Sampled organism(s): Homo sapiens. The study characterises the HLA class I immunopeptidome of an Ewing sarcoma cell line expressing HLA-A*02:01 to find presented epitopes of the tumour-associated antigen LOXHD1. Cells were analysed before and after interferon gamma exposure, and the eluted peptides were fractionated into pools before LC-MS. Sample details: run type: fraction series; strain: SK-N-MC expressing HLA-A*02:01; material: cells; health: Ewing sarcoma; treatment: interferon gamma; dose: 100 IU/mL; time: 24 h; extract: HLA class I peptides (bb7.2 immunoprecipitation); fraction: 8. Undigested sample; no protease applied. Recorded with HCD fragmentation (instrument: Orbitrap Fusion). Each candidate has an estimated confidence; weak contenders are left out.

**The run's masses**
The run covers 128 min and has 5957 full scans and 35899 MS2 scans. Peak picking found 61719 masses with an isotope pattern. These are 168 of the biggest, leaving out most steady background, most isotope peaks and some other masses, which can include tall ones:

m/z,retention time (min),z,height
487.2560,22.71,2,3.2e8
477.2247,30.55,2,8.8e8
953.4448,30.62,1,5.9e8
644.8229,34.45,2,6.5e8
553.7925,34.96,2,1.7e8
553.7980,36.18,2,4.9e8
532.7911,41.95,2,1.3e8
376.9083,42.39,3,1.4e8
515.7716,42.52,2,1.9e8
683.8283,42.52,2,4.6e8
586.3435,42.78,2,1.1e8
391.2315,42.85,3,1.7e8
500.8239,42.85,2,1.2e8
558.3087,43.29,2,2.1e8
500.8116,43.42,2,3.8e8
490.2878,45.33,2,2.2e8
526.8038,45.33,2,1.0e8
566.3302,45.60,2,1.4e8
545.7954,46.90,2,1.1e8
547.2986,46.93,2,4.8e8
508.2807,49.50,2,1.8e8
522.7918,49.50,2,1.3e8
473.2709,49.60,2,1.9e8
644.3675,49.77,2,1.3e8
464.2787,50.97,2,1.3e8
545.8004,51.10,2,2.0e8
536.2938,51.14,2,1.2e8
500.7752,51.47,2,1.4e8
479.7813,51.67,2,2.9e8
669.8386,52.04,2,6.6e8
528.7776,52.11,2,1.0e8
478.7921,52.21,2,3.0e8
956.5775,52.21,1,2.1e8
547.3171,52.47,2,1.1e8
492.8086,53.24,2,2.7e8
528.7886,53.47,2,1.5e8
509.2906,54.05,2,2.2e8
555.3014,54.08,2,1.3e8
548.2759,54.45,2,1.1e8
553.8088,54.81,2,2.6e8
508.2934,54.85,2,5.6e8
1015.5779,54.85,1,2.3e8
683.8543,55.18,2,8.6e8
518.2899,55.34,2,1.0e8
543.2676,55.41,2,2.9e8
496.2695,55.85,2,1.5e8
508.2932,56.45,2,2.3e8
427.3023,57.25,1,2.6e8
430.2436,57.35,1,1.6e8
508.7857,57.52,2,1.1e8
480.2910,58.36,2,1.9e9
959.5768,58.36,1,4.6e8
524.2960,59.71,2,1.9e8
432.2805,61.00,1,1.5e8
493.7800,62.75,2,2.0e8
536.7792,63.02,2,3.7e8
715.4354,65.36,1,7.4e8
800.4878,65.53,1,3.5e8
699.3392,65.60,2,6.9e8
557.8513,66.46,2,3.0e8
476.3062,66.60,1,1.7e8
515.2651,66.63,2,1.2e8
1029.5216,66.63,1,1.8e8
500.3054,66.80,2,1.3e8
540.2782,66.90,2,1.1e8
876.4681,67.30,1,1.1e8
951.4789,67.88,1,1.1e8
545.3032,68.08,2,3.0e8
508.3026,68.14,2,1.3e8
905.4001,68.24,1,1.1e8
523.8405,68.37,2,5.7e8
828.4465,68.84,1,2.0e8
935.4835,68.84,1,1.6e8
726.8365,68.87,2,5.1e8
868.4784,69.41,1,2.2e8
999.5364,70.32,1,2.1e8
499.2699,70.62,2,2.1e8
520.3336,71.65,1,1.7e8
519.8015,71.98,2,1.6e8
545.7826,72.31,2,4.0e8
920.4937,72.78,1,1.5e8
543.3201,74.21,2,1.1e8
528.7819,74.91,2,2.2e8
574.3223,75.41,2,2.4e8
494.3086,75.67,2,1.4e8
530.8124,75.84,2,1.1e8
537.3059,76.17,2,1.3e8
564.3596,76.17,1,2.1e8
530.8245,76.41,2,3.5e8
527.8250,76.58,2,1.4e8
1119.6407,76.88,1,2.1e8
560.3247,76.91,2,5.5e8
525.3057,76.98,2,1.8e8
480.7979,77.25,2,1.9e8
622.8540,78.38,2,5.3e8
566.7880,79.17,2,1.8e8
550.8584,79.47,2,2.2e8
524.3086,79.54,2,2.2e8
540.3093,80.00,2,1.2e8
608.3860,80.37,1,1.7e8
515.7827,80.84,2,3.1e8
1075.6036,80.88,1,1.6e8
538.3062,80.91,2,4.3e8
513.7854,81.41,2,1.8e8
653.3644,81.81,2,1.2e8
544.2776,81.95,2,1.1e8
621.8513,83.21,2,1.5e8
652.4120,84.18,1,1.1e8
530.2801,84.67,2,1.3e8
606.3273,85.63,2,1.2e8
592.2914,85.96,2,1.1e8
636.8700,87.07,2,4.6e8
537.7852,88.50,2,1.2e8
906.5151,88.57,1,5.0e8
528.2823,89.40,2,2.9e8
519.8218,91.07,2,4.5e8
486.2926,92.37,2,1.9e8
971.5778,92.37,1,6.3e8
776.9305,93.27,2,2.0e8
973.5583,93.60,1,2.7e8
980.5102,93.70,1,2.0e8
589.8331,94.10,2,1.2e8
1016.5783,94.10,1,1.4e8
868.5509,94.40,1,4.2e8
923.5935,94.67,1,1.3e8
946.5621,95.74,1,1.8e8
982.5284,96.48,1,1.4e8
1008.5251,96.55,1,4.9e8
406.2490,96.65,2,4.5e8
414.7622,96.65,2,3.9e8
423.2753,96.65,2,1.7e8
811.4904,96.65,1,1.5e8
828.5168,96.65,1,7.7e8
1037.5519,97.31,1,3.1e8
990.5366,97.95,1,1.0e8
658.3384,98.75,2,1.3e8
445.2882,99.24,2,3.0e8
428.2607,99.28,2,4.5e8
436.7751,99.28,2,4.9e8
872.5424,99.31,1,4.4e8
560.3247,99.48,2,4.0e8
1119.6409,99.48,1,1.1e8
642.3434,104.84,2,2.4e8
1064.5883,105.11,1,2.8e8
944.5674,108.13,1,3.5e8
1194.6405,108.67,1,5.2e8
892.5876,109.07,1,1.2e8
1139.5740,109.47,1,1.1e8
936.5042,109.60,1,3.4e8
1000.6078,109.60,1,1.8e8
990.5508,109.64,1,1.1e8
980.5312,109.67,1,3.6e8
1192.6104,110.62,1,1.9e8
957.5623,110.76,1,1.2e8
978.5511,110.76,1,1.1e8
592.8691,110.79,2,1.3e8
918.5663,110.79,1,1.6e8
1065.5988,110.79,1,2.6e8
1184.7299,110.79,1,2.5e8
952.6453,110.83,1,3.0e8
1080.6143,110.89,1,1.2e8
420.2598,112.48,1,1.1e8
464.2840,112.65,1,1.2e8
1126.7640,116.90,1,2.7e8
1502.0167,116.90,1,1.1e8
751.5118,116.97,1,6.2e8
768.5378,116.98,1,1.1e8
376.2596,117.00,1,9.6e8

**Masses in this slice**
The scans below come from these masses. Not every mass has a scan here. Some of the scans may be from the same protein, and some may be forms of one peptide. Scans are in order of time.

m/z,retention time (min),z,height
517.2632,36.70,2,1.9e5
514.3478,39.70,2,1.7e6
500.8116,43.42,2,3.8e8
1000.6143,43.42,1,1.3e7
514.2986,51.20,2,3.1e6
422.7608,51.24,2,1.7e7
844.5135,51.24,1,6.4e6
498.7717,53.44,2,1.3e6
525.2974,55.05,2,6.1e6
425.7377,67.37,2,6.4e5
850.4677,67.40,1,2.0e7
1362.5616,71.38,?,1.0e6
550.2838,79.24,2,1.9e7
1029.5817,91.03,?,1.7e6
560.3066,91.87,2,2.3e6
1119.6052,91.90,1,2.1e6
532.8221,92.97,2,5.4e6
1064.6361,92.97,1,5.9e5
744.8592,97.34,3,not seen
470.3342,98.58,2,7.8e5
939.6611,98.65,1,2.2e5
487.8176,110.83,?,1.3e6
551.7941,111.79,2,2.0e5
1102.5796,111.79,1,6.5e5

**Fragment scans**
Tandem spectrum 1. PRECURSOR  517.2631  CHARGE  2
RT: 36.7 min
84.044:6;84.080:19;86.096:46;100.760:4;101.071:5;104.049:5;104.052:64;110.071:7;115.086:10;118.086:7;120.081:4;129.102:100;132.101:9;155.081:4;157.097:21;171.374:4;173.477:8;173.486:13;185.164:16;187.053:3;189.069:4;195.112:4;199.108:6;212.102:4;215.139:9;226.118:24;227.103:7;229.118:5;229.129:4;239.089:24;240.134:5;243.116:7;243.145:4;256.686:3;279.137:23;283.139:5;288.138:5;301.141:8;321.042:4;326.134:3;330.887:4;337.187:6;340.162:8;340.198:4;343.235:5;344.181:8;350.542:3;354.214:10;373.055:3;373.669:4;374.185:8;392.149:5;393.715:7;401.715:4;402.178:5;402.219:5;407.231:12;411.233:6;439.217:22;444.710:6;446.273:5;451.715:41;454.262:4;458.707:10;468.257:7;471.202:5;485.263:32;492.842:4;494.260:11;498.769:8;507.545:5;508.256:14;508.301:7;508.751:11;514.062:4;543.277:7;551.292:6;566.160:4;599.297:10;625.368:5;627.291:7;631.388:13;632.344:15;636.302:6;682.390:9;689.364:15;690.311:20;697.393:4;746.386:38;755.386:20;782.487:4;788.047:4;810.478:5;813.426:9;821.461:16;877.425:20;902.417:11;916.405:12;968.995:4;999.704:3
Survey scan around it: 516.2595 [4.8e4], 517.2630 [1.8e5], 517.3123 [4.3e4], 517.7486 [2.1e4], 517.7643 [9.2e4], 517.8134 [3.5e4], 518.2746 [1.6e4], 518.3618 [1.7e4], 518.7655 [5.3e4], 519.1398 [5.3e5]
Peak labels:
| m/z | ion |
|---|---|
| 84.044 | Q-NH3 immonium |
| 84.080 | K-NH3 immonium |
| 86.096 | L/I immonium |
| 101.071 | Q immonium |
| 104.052 | M immonium |
| 129.102 | a_2 |
| 132.101 | y_1 |
| 155.081 | internal GP |
| 157.097 | b_2 |
| 189.069 | internal MG |
| 212.102 | internal GGP |
| 215.139 | y_2-CH4SO |
| 226.118 | internal PQ |
| 279.137 | y_2 |
| 283.139 | internal GPQ |
| 288.138 | b_3 |
| 340.162 | internal GGPQ |
| 343.235 | y_3-CH4SO |
| 354.214 | internal PQK |
| 374.185 | a_5 |
| 402.178 | b_5 |
| 407.231 | y_3 |
| 411.233 | internal GPQK |
| 439.217 | y_8^2+ |
| 451.715 | b_9^2+ |
| 485.263 | prec-CH4SO^2+ |
| 508.256 | prec-H2O^2+ |
| 508.751 | prec-NH3^2+ |
| 599.297 | a_7 |
| 625.368 | y_6-CH4SO |
| 627.291 | b_7 |
| 632.344 | y_5 |
| 682.390 | y_7-CH4SO |
| 689.364 | y_6 |
| 746.386 | y_7 |
| 755.386 | b_8 |
| 813.426 | y_8-CH4SO |
| 877.425 | y_8 |
| 902.417 | b_9 |
Leading candidate: GVMGGPQKM[Oxidation]L
Match confidence: very strong
Probable co-eluting peptide: KLDADM[Oxidation]PEV/2 at m/z 517.25, with y_1 118.086, y_3 344.181, b_5 543.277, b_6 690.311, b_8 916.405

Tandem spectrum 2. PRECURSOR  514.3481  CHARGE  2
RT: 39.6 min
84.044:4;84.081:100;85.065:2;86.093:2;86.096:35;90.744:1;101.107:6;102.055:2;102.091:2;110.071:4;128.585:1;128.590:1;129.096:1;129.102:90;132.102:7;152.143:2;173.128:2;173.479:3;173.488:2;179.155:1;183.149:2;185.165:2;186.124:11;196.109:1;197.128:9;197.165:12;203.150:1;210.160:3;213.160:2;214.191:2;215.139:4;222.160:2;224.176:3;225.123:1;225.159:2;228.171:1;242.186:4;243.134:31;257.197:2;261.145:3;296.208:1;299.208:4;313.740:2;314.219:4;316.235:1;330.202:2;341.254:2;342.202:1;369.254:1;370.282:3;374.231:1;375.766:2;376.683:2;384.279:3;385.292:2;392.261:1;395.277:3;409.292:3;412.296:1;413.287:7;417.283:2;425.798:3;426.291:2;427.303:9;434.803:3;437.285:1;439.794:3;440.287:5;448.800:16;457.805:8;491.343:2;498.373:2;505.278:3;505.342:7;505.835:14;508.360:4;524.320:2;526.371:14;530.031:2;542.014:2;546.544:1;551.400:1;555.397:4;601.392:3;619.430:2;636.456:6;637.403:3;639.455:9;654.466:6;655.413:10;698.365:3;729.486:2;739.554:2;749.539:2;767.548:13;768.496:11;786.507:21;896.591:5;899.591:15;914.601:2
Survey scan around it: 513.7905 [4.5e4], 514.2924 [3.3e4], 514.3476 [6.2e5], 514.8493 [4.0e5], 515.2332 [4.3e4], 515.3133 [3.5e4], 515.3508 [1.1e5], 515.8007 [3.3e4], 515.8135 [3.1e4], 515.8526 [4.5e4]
Peak labels:
| m/z | ion |
|---|---|
| 84.044 | E-H2O immonium |
| 84.081 | K-NH3 immonium |
| 86.096 | L/I immonium |
| 101.107 | a_1 |
| 102.055 | E immonium |
| 132.102 | y_1 |
| 214.191 | a_2 |
| 224.176 | b_2-H2O |
| 225.159 | b_2-NH3 |
| 242.186 | b_2 |
| 243.134 | y_2-H2O |
| 261.145 | y_2 |
| 299.208 | b_3 |
| 314.219 | internal GKK |
| 341.254 | internal KVI |
| 342.202 | internal VIE |
| 374.231 | y_3 |
| 375.766 | b_7-NH3^2+ |
| 384.279 | b_7^2+ |
| 409.292 | b_4-H2O |
| 413.287 | internal GKKV |
| 427.303 | b_4 |
| 439.794 | b_8-H2O^2+ |
| 440.287 | b_8-NH3^2+ |
| 448.800 | b_8^2+ |
| 505.342 | prec-H2O^2+ |
| 505.835 | prec-NH3^2+ |
| 555.397 | b_5 |
| 601.392 | y_5 |
| 636.456 | b_6-H2O |
| 654.466 | b_6 |
| 729.486 | y_6 |
| 739.554 | a_7 |
| 749.539 | b_7-H2O |
| 767.548 | b_7 |
| 768.496 | y_7-H2O |
| 786.507 | y_7 |
| 896.591 | b_8 |
| 899.591 | y_8 |
Leading candidate: KLGKKVIEL
Match confidence: very strong

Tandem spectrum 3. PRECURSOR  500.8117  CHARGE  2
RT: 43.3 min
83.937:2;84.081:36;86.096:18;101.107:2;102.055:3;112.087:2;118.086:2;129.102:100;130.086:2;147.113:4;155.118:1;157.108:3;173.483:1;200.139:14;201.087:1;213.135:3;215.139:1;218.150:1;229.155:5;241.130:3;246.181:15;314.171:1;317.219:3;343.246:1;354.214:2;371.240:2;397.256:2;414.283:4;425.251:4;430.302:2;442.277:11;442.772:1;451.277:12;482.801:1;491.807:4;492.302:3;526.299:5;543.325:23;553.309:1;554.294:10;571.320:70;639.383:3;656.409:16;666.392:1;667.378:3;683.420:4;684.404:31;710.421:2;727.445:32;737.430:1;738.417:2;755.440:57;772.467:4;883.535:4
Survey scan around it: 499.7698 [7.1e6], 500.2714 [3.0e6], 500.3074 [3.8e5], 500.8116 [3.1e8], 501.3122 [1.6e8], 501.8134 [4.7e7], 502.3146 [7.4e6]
Peak labels:
| m/z | ion |
|---|---|
| 84.081 | K-NH3 immonium |
| 86.096 | L/I immonium |
| 101.107 | K immonium |
| 102.055 | E immonium |
| 112.087 | R-NH3 immonium |
| 118.086 | y_1 |
| 200.139 | internal AK |
| 201.087 | internal AE |
| 215.139 | internal TL |
| 229.155 | y_2-NH3 |
| 241.130 | b_2-NH3 |
| 246.181 | y_2 |
| 314.171 | internal LAE |
| 317.219 | y_3 |
| 343.246 | a_3 |
| 354.214 | b_3-NH3 |
| 371.240 | b_3 |
| 414.283 | a_4 |
| 425.251 | b_4-NH3 |
| 430.302 | y_4 |
| 442.277 | b_4 |
| 491.807 | prec-H2O^2+ |
| 492.302 | prec-NH3^2+ |
| 543.325 | a_5 |
| 553.309 | b_5-H2O |
| 554.294 | b_5-NH3 |
| 571.320 | b_5 |
| 656.409 | a_6 |
| 666.392 | b_6-H2O |
| 667.378 | b_6-NH3 |
| 684.404 | b_6 |
| 727.445 | a_7 |
| 737.430 | b_7-H2O |
| 738.417 | b_7-NH3 |
| 755.440 | b_7 |
| 883.535 | b_8 |
Leading candidate: RTLAEIAKV
Match confidence: very strong

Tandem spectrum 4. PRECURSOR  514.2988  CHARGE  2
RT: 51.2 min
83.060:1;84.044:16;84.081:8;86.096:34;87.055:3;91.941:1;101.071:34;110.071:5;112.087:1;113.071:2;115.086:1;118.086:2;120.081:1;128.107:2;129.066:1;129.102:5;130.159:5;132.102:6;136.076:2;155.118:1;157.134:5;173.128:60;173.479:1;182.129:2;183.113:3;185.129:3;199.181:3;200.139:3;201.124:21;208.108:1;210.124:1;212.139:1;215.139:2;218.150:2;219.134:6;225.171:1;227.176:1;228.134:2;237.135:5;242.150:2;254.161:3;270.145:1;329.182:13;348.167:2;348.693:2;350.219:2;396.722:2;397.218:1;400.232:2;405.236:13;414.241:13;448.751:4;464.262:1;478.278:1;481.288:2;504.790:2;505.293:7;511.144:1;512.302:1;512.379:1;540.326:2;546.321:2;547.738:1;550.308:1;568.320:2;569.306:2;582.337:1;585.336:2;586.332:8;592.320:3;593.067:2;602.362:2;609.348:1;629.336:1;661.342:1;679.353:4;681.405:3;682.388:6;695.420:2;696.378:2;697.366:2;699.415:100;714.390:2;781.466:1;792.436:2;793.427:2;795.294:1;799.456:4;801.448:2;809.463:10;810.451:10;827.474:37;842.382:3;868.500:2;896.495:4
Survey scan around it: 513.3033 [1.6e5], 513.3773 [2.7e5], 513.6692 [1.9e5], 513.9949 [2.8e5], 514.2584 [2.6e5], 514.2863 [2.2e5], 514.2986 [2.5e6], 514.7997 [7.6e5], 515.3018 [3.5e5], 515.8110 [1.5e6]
Peak labels:
| m/z | ion |
|---|---|
| 84.044 | Q-NH3 immonium |
| 86.096 | L/I immonium |
| 87.055 | N immonium |
| 101.071 | Q immonium |
| 112.087 | R-NH3 immonium |
| 132.102 | y_1 |
| 173.128 | a_2 |
| 183.113 | b_2-H2O |
| 200.139 | internal LN-CO |
| 201.124 | b_2 |
| 219.134 | y_2 |
| 228.134 | internal LN |
| 242.150 | internal LQ |
| 254.161 | internal PR |
| 329.182 | b_3 |
| 396.722 | b_7-NH3^2+ |
| 405.236 | b_7^2+ |
| 414.241 | y_7^2+ |
| 448.751 | b_8^2+ |
| 481.288 | internal PRLN |
| 505.293 | prec-H2O^2+ |
| 568.320 | internal PRLNS |
| 582.337 | b_5 |
| 585.336 | y_5-NH3 |
| 602.362 | y_5 |
| 681.405 | y_6-H2O |
| 682.388 | y_6-NH3 |
| 695.420 | b_6 |
| 699.415 | y_6 |
| 781.466 | a_7 |
| 792.436 | b_7-NH3 |
| 809.463 | b_7 |
| 810.451 | y_7-NH3 |
| 827.474 | y_7 |
| 868.500 | a_8 |
| 896.495 | b_8 |
Leading candidate: SLQPRLNSI
Match confidence: very strong

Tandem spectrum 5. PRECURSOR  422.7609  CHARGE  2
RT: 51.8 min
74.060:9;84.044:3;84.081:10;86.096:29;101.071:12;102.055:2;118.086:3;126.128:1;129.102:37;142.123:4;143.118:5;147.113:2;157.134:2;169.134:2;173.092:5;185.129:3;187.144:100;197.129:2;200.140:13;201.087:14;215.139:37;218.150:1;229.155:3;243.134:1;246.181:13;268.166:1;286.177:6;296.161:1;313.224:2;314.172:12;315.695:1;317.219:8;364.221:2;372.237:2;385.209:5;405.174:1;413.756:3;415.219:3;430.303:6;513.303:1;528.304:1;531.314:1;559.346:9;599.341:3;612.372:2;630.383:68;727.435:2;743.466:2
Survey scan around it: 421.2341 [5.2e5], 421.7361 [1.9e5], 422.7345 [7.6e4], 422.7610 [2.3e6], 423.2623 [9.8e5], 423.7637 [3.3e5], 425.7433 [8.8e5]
Relative to scan 3, the neutral mass is about 156.10 Da lighter. Shared peaks include that scan's y_1, y_2, y_3 and y_4. Shifted by that mass: that scan's b_3 to 215.139 (b_2 here), b_4 to 286.177 (b_3 here), b_5 to 415.219 (b_4 here), b_6 to 528.304 (b_5 here), b_7 to 599.341 (b_6 here).
Peak labels:
| m/z | ion |
|---|---|
| 74.060 | a_1 |
| 84.044 | E-H2O immonium |
| 84.081 | K-NH3 immonium |
| 86.096 | L/I immonium |
| 102.055 | E immonium |
| 118.086 | y_1 |
| 157.134 | internal LA-CO |
| 173.092 | internal AE-CO |
| 185.129 | internal LA |
| 187.144 | a_2 |
| 197.129 | b_2-H2O |
| 200.140 | internal AK |
| 201.087 | internal AE |
| 215.139 | b_2 |
| 229.155 | y_2-NH3 |
| 243.134 | internal EI |
| 246.181 | y_2 |
| 268.166 | b_3-H2O |
| 286.177 | b_3 |
| 296.161 | internal LAE-H2O |
| 313.224 | internal IAK |
| 314.172 | internal LAE |
| 315.695 | y_6^2+ |
| 317.219 | y_3 |
| 364.221 | b_7^2+ |
| 372.237 | y_7^2+ |
| 385.209 | internal AEIA |
| 413.756 | prec-H2O^2+ |
| 415.219 | b_4 |
| 430.303 | y_4 |
| 528.304 | b_5 |
| 559.346 | y_5 |
| 599.341 | b_6 |
| 612.372 | y_6-H2O |
| 630.383 | y_6 |
| 727.435 | b_7 |
| 743.466 | y_7 |
Leading candidate: TLAEIAKV
Match confidence: very strong

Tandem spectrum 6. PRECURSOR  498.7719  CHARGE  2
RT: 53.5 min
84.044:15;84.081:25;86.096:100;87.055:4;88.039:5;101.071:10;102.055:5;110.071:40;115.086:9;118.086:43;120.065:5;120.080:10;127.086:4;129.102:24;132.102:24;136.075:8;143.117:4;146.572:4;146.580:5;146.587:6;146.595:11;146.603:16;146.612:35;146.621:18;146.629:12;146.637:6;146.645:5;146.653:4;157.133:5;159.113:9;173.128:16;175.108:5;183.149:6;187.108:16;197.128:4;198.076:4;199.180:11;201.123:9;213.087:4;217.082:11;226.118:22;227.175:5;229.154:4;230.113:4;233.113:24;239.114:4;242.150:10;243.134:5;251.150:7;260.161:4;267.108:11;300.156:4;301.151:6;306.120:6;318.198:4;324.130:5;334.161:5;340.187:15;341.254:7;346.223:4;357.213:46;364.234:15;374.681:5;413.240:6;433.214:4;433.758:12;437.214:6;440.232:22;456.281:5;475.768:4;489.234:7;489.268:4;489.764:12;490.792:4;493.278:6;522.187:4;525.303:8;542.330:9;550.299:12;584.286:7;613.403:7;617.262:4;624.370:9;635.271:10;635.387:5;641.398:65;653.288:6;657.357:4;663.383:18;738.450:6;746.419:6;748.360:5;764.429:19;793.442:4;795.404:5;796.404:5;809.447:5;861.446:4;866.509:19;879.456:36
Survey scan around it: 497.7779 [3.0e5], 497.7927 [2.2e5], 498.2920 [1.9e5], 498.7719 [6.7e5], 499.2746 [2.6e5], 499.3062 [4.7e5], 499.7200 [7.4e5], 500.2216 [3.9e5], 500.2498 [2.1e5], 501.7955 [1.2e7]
Peak labels:
| m/z | ion |
|---|---|
| 84.044 | E-H2O immonium |
| 86.096 | L/I immonium |
| 88.039 | D immonium |
| 102.055 | E immonium |
| 110.071 | H immonium |
| 118.086 | y_1 |
| 199.180 | a_2 |
| 227.175 | b_2 |
| 233.113 | y_2 |
| 300.156 | internal EGL |
| 306.120 | internal HEG-H2O |
| 324.130 | internal HEG |
| 334.161 | y_3 |
| 346.223 | b_3-H2O |
| 364.234 | b_3 |
| 437.214 | internal LHEG |
| 440.232 | b_8^2+ |
| 489.764 | prec-H2O^2+ |
| 493.278 | b_4 |
| 550.299 | b_5 |
| 635.387 | a_6 |
| 663.383 | b_6 |
| 746.419 | b_7-H2O |
| 764.429 | b_7 |
| 861.446 | b_8-H2O |
| 879.456 | b_8 |
Leading candidate: LLHEGLTDV
Match confidence: very strong

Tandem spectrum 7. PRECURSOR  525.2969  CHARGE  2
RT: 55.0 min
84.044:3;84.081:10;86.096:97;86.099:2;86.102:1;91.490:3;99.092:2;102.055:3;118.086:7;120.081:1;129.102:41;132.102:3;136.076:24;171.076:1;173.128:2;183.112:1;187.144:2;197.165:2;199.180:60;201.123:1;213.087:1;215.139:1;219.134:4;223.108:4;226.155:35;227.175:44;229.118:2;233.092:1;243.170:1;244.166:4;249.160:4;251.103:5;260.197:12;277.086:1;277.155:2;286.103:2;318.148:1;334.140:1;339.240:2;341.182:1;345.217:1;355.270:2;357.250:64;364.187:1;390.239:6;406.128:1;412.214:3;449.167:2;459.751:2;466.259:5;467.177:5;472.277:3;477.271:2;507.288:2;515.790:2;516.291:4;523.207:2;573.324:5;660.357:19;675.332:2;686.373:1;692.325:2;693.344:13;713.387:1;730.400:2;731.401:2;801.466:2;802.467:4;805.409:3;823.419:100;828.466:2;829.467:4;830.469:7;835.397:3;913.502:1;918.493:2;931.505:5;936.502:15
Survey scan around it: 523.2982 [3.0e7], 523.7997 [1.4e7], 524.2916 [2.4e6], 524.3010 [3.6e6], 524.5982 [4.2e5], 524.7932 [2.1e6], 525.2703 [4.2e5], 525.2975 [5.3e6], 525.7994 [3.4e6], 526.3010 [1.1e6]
Peak labels:
| m/z | ion |
|---|---|
| 84.081 | K-NH3 immonium |
| 86.096 | L/I immonium |
| 132.102 | y_1 |
| 136.076 | Y immonium |
| 199.180 | a_2 |
| 213.087 | internal DP |
| 223.108 | internal YS-CO |
| 226.155 | internal PK |
| 227.175 | b_2 |
| 233.092 | internal YS-H2O |
| 243.170 | y_2-NH3 |
| 249.160 | internal LY-CO |
| 251.103 | internal YS |
| 260.197 | y_2 |
| 277.155 | internal LY |
| 339.240 | y_3-H2O |
| 341.182 | internal DPK |
| 357.250 | y_3 |
| 364.187 | internal LYS |
| 390.239 | b_3 |
| 412.214 | y_7^2+ |
| 459.751 | b_8^2+ |
| 467.177 | internal YSTD |
| 472.277 | y_4 |
| 477.271 | b_4 |
| 516.291 | prec-H2O^2+ |
| 573.324 | y_5 |
| 660.357 | y_6 |
| 675.332 | b_6-H2O |
| 693.344 | b_6 |
| 805.409 | y_7-H2O |
| 823.419 | y_7 |
| 918.493 | b_8 |
| 936.502 | y_8 |
Leading candidate: ILYSTDPKL
Match confidence: very strong

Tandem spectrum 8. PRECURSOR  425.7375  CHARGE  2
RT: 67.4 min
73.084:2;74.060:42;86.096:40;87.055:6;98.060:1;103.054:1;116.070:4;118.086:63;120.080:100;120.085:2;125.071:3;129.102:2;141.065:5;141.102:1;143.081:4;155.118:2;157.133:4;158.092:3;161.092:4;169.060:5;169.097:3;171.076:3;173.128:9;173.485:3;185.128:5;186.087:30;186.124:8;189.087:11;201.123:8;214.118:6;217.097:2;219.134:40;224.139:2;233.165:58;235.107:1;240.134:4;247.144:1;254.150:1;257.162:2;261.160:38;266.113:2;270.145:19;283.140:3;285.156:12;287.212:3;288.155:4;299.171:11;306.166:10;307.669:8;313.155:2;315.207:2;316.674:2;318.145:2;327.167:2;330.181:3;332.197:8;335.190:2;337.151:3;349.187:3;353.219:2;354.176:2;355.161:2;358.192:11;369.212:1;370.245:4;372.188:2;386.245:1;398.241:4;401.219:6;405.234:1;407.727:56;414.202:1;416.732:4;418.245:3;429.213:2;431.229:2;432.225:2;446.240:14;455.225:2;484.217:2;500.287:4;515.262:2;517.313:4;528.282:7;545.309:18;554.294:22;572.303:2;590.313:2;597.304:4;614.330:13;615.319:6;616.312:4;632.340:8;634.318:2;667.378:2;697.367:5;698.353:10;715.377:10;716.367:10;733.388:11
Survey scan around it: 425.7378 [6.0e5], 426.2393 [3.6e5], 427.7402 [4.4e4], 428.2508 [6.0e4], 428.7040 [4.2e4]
Peak labels:
| m/z | ion |
|---|---|
| 74.060 | T immonium |
| 86.096 | L/I immonium |
| 87.055 | N immonium |
| 118.086 | y_1 |
| 120.080 | F immonium |
| 157.133 | internal LA-CO |
| 158.092 | internal AN-CO |
| 161.092 | internal ST-CO |
| 171.076 | internal ST-H2O |
| 185.128 | internal LA |
| 186.087 | internal AN |
| 186.124 | internal NV-CO |
| 189.087 | internal ST |
| 201.123 | y_2-H2O |
| 214.118 | internal NV |
| 219.134 | y_2 |
| 233.165 | a_2 |
| 261.160 | b_2 |
| 285.156 | internal ANV |
| 288.155 | y_3-H2O |
| 299.171 | internal LAN |
| 306.166 | y_3 |
| 332.197 | b_3 |
| 372.188 | internal ANVS |
| 398.241 | internal LANV |
| 405.234 | y_4 |
| 416.732 | prec-H2O^2+ |
| 418.245 | a_4 |
| 429.213 | b_4-NH3 |
| 446.240 | b_4 |
| 517.313 | a_5 |
| 528.282 | b_5-NH3 |
| 545.309 | b_5 |
| 572.303 | y_6-H2O |
| 590.313 | y_6 |
| 614.330 | b_6-H2O |
| 615.319 | b_6-NH3 |
| 632.340 | b_6 |
| 715.377 | b_7-H2O |
| 716.367 | b_7-NH3 |
| 733.388 | b_7 |
Leading candidate: FLANVSTV
Match confidence: very strong

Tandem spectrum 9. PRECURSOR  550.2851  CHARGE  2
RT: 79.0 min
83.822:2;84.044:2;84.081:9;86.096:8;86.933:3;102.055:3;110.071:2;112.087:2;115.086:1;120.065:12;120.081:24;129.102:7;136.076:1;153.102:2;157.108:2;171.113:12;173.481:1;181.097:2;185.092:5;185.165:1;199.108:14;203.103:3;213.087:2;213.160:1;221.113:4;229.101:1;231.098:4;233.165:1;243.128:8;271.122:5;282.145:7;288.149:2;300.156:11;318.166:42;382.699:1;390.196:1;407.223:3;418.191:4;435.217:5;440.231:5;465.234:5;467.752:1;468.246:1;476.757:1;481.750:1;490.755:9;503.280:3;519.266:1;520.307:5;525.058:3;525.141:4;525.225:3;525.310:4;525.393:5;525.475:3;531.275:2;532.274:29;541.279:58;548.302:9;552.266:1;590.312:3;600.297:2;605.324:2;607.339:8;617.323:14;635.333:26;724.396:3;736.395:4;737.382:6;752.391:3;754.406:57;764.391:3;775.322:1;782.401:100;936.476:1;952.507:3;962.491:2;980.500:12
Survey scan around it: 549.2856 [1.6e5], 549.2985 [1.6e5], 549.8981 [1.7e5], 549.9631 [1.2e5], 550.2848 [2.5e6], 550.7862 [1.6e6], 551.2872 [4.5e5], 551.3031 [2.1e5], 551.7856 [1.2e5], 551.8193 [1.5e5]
Peak labels:
| m/z | ion |
|---|---|
| 86.096 | L/I immonium |
| 102.055 | y_1-H2O |
| 112.087 | R-NH3 immonium |
| 120.065 | y_1 |
| 120.081 | F immonium |
| 171.113 | internal PT-CO |
| 181.097 | internal PT-H2O |
| 199.108 | internal PT |
| 203.103 | y_2-H2O |
| 221.113 | y_2 |
| 271.122 | b_2-NH3 |
| 288.149 | b_2 |
| 300.156 | y_3-H2O |
| 318.166 | y_3 |
| 382.699 | b_6-H2O^2+ |
| 407.223 | a_3 |
| 418.191 | b_3-NH3 |
| 435.217 | b_3 |
| 440.231 | b_7^2+ |
| 465.234 | y_4 |
| 481.750 | b_8-H2O^2+ |
| 490.755 | b_8^2+ |
| 520.307 | a_4 |
| 531.275 | b_4-NH3 |
| 541.279 | prec-H2O^2+ |
| 548.302 | b_4 |
| 552.266 | y_5 |
| 607.339 | a_5 |
| 617.323 | b_5-H2O |
| 635.333 | b_5 |
| 754.406 | a_6 |
| 764.391 | b_6-H2O |
| 782.401 | b_6 |
| 952.507 | a_8 |
| 962.491 | b_8-H2O |
| 980.500 | b_8 |
Leading candidate: RMFLSFPTT
Match confidence: very strong

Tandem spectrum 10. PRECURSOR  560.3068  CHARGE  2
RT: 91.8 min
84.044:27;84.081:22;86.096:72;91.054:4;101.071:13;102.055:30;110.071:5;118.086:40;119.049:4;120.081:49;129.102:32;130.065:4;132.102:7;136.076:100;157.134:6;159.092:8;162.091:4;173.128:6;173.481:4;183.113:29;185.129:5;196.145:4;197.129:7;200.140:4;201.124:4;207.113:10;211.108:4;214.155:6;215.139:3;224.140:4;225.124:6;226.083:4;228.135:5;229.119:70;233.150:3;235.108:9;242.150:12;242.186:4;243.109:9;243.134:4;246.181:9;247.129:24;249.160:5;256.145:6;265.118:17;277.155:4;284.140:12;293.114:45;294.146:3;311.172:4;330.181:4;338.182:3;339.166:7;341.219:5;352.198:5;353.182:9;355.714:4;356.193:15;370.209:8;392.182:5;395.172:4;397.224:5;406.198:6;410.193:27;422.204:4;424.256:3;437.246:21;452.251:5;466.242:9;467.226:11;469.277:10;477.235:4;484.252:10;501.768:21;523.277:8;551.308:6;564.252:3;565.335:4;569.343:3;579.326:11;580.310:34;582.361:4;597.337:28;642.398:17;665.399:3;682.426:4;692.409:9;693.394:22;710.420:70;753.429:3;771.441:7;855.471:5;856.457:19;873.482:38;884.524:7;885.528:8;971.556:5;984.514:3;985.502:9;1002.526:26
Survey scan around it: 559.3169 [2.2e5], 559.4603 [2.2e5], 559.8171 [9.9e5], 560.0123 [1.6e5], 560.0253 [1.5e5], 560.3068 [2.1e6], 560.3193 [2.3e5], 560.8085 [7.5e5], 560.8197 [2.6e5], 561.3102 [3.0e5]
Peak labels:
| m/z | ion |
|---|---|
| 84.044 | E-H2O immonium |
| 86.096 | L/I immonium |
| 101.071 | a_1 |
| 102.055 | E immonium |
| 118.086 | y_1 |
| 136.076 | Y immonium |
| 200.140 | internal NL-CO |
| 214.155 | a_2 |
| 224.140 | b_2-H2O |
| 225.124 | b_2-NH3 |
| 228.135 | internal NL |
| 229.119 | y_2-H2O |
| 242.150 | b_2 |
| 243.109 | internal QN |
| 247.129 | y_2 |
| 249.160 | internal LY-CO |
| 265.118 | internal YE-CO |
| 277.155 | internal LY |
| 293.114 | internal YE |
| 341.219 | internal NLL |
| 352.198 | b_3-H2O |
| 353.182 | b_3-NH3 |
| 356.193 | internal LQN |
| 370.209 | b_3 |
| 392.182 | y_3-H2O |
| 406.198 | internal LYE |
| 410.193 | y_3 |
| 466.242 | b_4-H2O |
| 467.226 | b_4-NH3 |
| 469.277 | internal LQNL |
| 484.252 | b_4 |
| 523.277 | y_4 |
| 569.343 | a_5 |
| 579.326 | b_5-H2O |
| 580.310 | b_5-NH3 |
| 597.337 | b_5 |
| 682.426 | a_6 |
| 692.409 | b_6-H2O |
| 693.394 | b_6-NH3 |
| 710.420 | b_6 |
| 855.471 | b_7-H2O |
| 856.457 | b_7-NH3 |
| 873.482 | b_7 |
| 984.514 | b_8-H2O |
| 985.502 | b_8-NH3 |
| 1002.526 | b_8 |
Leading candidate: QLQNLLYEV
Match confidence: very strong

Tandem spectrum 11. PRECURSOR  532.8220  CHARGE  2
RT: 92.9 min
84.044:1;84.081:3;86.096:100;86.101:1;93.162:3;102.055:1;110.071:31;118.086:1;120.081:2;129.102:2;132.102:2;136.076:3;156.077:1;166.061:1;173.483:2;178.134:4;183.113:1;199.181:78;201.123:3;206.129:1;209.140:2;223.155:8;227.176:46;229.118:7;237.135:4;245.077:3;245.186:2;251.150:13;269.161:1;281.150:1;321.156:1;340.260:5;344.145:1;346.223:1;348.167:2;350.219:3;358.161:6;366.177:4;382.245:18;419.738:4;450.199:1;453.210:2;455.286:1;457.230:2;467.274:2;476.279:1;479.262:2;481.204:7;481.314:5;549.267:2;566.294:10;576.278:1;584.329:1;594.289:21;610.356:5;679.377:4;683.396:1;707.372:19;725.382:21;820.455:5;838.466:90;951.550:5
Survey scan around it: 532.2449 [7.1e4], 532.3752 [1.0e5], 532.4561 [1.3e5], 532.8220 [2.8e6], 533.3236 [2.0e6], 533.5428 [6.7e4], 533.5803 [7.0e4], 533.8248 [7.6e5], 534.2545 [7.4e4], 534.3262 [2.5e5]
Peak labels:
| m/z | ion |
|---|---|
| 84.044 | E-H2O immonium |
| 86.096 | L/I immonium |
| 102.055 | E immonium |
| 110.071 | H immonium |
| 132.102 | y_1 |
| 199.181 | a_2 |
| 201.123 | internal LD-CO |
| 209.140 | internal VH-CO |
| 223.155 | internal HL-CO |
| 227.176 | b_2 |
| 229.118 | internal LD |
| 237.135 | internal VH |
| 245.077 | internal DE |
| 245.186 | y_2 |
| 251.150 | internal HL |
| 340.260 | b_3 |
| 344.145 | internal DEV |
| 348.167 | internal EVH-H2O |
| 350.219 | internal VHL |
| 358.161 | internal LDE |
| 366.177 | internal EVH |
| 382.245 | y_3 |
| 419.738 | y_7^2+ |
| 455.286 | b_4 |
| 457.230 | internal LDEV |
| 467.274 | b_8^2+ |
| 476.279 | y_8^2+ |
| 479.262 | internal EVHL |
| 481.204 | internal DEVH |
| 481.314 | y_4 |
| 584.329 | b_5 |
| 610.356 | y_5 |
| 683.396 | b_6 |
| 707.372 | y_6-H2O |
| 725.382 | y_6 |
| 820.455 | b_7 |
| 838.466 | y_7 |
| 951.550 | y_8 |
Leading candidate: LILDEVHLL
Match confidence: very strong

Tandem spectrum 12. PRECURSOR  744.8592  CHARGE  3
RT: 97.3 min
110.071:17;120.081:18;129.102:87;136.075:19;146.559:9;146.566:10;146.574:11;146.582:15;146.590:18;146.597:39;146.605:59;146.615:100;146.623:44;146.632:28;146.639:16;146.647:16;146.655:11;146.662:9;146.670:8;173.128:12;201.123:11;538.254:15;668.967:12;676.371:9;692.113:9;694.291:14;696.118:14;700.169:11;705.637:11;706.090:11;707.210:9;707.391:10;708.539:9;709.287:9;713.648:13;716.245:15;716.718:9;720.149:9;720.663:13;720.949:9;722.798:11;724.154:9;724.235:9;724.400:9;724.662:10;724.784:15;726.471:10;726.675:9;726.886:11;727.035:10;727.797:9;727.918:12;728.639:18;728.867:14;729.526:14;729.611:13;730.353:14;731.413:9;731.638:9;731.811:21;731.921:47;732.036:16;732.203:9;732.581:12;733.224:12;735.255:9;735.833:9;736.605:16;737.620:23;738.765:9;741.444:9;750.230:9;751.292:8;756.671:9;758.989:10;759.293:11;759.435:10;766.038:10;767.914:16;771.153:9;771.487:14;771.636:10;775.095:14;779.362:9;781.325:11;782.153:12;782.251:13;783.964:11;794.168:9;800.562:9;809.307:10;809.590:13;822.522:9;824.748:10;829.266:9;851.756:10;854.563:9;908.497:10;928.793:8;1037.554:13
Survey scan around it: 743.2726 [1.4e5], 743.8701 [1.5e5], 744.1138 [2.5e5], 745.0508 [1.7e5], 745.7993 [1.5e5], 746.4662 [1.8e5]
Peak labels: none
Leading candidate: no peptide assigned

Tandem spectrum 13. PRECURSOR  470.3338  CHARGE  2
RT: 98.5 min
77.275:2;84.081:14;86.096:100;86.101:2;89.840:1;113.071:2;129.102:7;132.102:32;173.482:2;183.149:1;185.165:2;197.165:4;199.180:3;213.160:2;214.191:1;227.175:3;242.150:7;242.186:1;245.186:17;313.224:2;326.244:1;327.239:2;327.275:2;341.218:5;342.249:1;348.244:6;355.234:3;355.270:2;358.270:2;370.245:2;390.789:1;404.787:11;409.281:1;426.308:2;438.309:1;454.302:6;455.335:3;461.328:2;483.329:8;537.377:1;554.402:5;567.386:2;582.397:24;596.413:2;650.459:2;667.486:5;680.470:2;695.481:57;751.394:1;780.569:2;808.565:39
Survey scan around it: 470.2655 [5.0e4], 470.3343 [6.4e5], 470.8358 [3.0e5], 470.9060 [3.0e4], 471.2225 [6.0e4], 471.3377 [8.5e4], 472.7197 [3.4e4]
Peak labels:
| m/z | ion |
|---|---|
| 84.081 | K-NH3 immonium |
| 86.096 | L/I immonium |
| 132.102 | y_1 |
| 185.165 | internal LV-CO |
| 213.160 | internal LV |
| 214.191 | a_2 |
| 227.175 | y_2-H2O |
| 242.150 | internal LGA |
| 242.186 | b_2 |
| 245.186 | y_2 |
| 326.244 | internal LVL |
| 341.218 | internal GALV |
| 342.249 | a_4 |
| 348.244 | b_7^2+ |
| 355.234 | internal LGAL |
| 358.270 | y_3 |
| 370.245 | b_4 |
| 404.787 | b_8^2+ |
| 455.335 | a_5 |
| 461.328 | prec-H2O^2+ |
| 483.329 | b_5 |
| 554.402 | a_6 |
| 582.397 | b_6 |
| 667.486 | a_7 |
| 695.481 | b_7 |
| 780.569 | a_8 |
| 808.565 | b_8 |
Leading candidate: KLGALVLLL
Match confidence: strong

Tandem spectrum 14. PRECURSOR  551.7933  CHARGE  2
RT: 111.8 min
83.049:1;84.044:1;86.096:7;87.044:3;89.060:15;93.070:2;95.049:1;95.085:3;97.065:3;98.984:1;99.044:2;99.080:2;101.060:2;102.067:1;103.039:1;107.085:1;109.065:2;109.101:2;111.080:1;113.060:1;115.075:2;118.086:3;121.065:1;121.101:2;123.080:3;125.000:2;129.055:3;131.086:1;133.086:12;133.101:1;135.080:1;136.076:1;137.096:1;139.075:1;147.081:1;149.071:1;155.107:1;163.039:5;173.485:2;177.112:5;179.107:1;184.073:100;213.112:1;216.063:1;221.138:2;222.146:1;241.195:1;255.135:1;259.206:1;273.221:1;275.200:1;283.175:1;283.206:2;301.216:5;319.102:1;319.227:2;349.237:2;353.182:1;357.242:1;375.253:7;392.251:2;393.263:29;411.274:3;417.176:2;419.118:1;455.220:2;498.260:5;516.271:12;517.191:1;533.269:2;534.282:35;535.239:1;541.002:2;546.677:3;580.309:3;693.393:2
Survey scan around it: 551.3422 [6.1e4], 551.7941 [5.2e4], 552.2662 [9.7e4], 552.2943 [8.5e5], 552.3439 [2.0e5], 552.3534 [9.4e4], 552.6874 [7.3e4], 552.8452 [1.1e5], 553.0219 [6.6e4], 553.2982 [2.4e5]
Relative to scan 10, this peptide measures about 17.03 Da lighter. Shared peaks include that scan's y_1. Moved by the same mass: that scan's b_3 to 353.182, b_5 to 580.309, b_6 to 693.393.
Peak labels:
| m/z | ion |
|---|---|
| 84.044 | a_1 |
| 86.096 | L/I immonium |
| 118.086 | y_1 |
| 136.076 | Y immonium |
| 353.182 | b_3 |
| 580.309 | b_5 |
| 693.393 | b_6 |
Leading candidate: [Gln->pyro-Glu]-QLQNLLYEV
Match confidence: strong

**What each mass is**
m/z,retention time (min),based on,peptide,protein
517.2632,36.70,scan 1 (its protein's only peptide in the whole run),GVMGGPQKM[Oxidation]L,BCL9L (rests on one peptide)
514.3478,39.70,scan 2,KLGKKVIEL,ASCC3
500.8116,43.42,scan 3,RTLAEIAKV,NONO
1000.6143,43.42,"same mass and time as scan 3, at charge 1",RTLAEIAKV,NONO
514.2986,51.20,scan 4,SLQPRLNSI,THOC5
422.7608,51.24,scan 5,TLAEIAKV,NONO
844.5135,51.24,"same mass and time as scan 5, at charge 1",TLAEIAKV,NONO
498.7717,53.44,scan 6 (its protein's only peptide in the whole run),LLHEGLTDV,FBXL18 (rests on one peptide)
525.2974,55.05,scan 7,ILYSTDPKL,SAMHD1
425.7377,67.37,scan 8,FLANVSTV,"HBA of Bos taurus (or a close relative), a contaminant"
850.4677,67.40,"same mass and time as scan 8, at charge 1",FLANVSTV,"HBA of Bos taurus (or a close relative), a contaminant"
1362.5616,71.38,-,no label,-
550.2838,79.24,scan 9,RMFLSFPTT,"HBA of Bos taurus (or a close relative), a contaminant"
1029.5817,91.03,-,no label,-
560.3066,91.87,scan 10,QLQNLLYEV,THOC5
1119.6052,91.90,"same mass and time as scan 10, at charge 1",QLQNLLYEV,THOC5
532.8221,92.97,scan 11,LILDEVHLL,ASCC3
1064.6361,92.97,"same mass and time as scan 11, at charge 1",LILDEVHLL,ASCC3
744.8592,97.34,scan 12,no label,-
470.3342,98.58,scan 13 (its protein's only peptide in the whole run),KLGALVLLL,SLC39A1 (rests on one peptide)
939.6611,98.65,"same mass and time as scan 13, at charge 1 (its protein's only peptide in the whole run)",KLGALVLLL,SLC39A1 (rests on one peptide)
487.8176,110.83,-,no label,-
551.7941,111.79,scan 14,[Gln->pyro-Glu]-QLQNLLYEV,THOC5
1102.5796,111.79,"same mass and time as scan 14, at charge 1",[Gln->pyro-Glu]-QLQNLLYEV,THOC5

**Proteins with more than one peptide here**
- Scans 2 and 11: 2 peptides of Activating signal cointegrator 1 complex subunit 3 (ASCC3, Q8N3C0). These scans cover residues 608-616 and 1399-1407 of its 2202 residues.
- Scans 3 and 5: 2 peptides of Non-POU domain-containing octamer-binding protein (NONO, Q15233). These scans cover residues 119-127 of its 471 residues.
- Scans 4, 10 and 14: 2 peptides of THO complex subunit 5 (THOC5, Q13769). These scans cover residues 129-137 and 228-236 of its 683 residues.
- Scans 8 and 9: 2 peptides of Hemoglobin subunit alpha (HBA, P01966, Bos taurus), a common contaminant. These scans cover residues 32-40 and 129-136 of its 142 residues.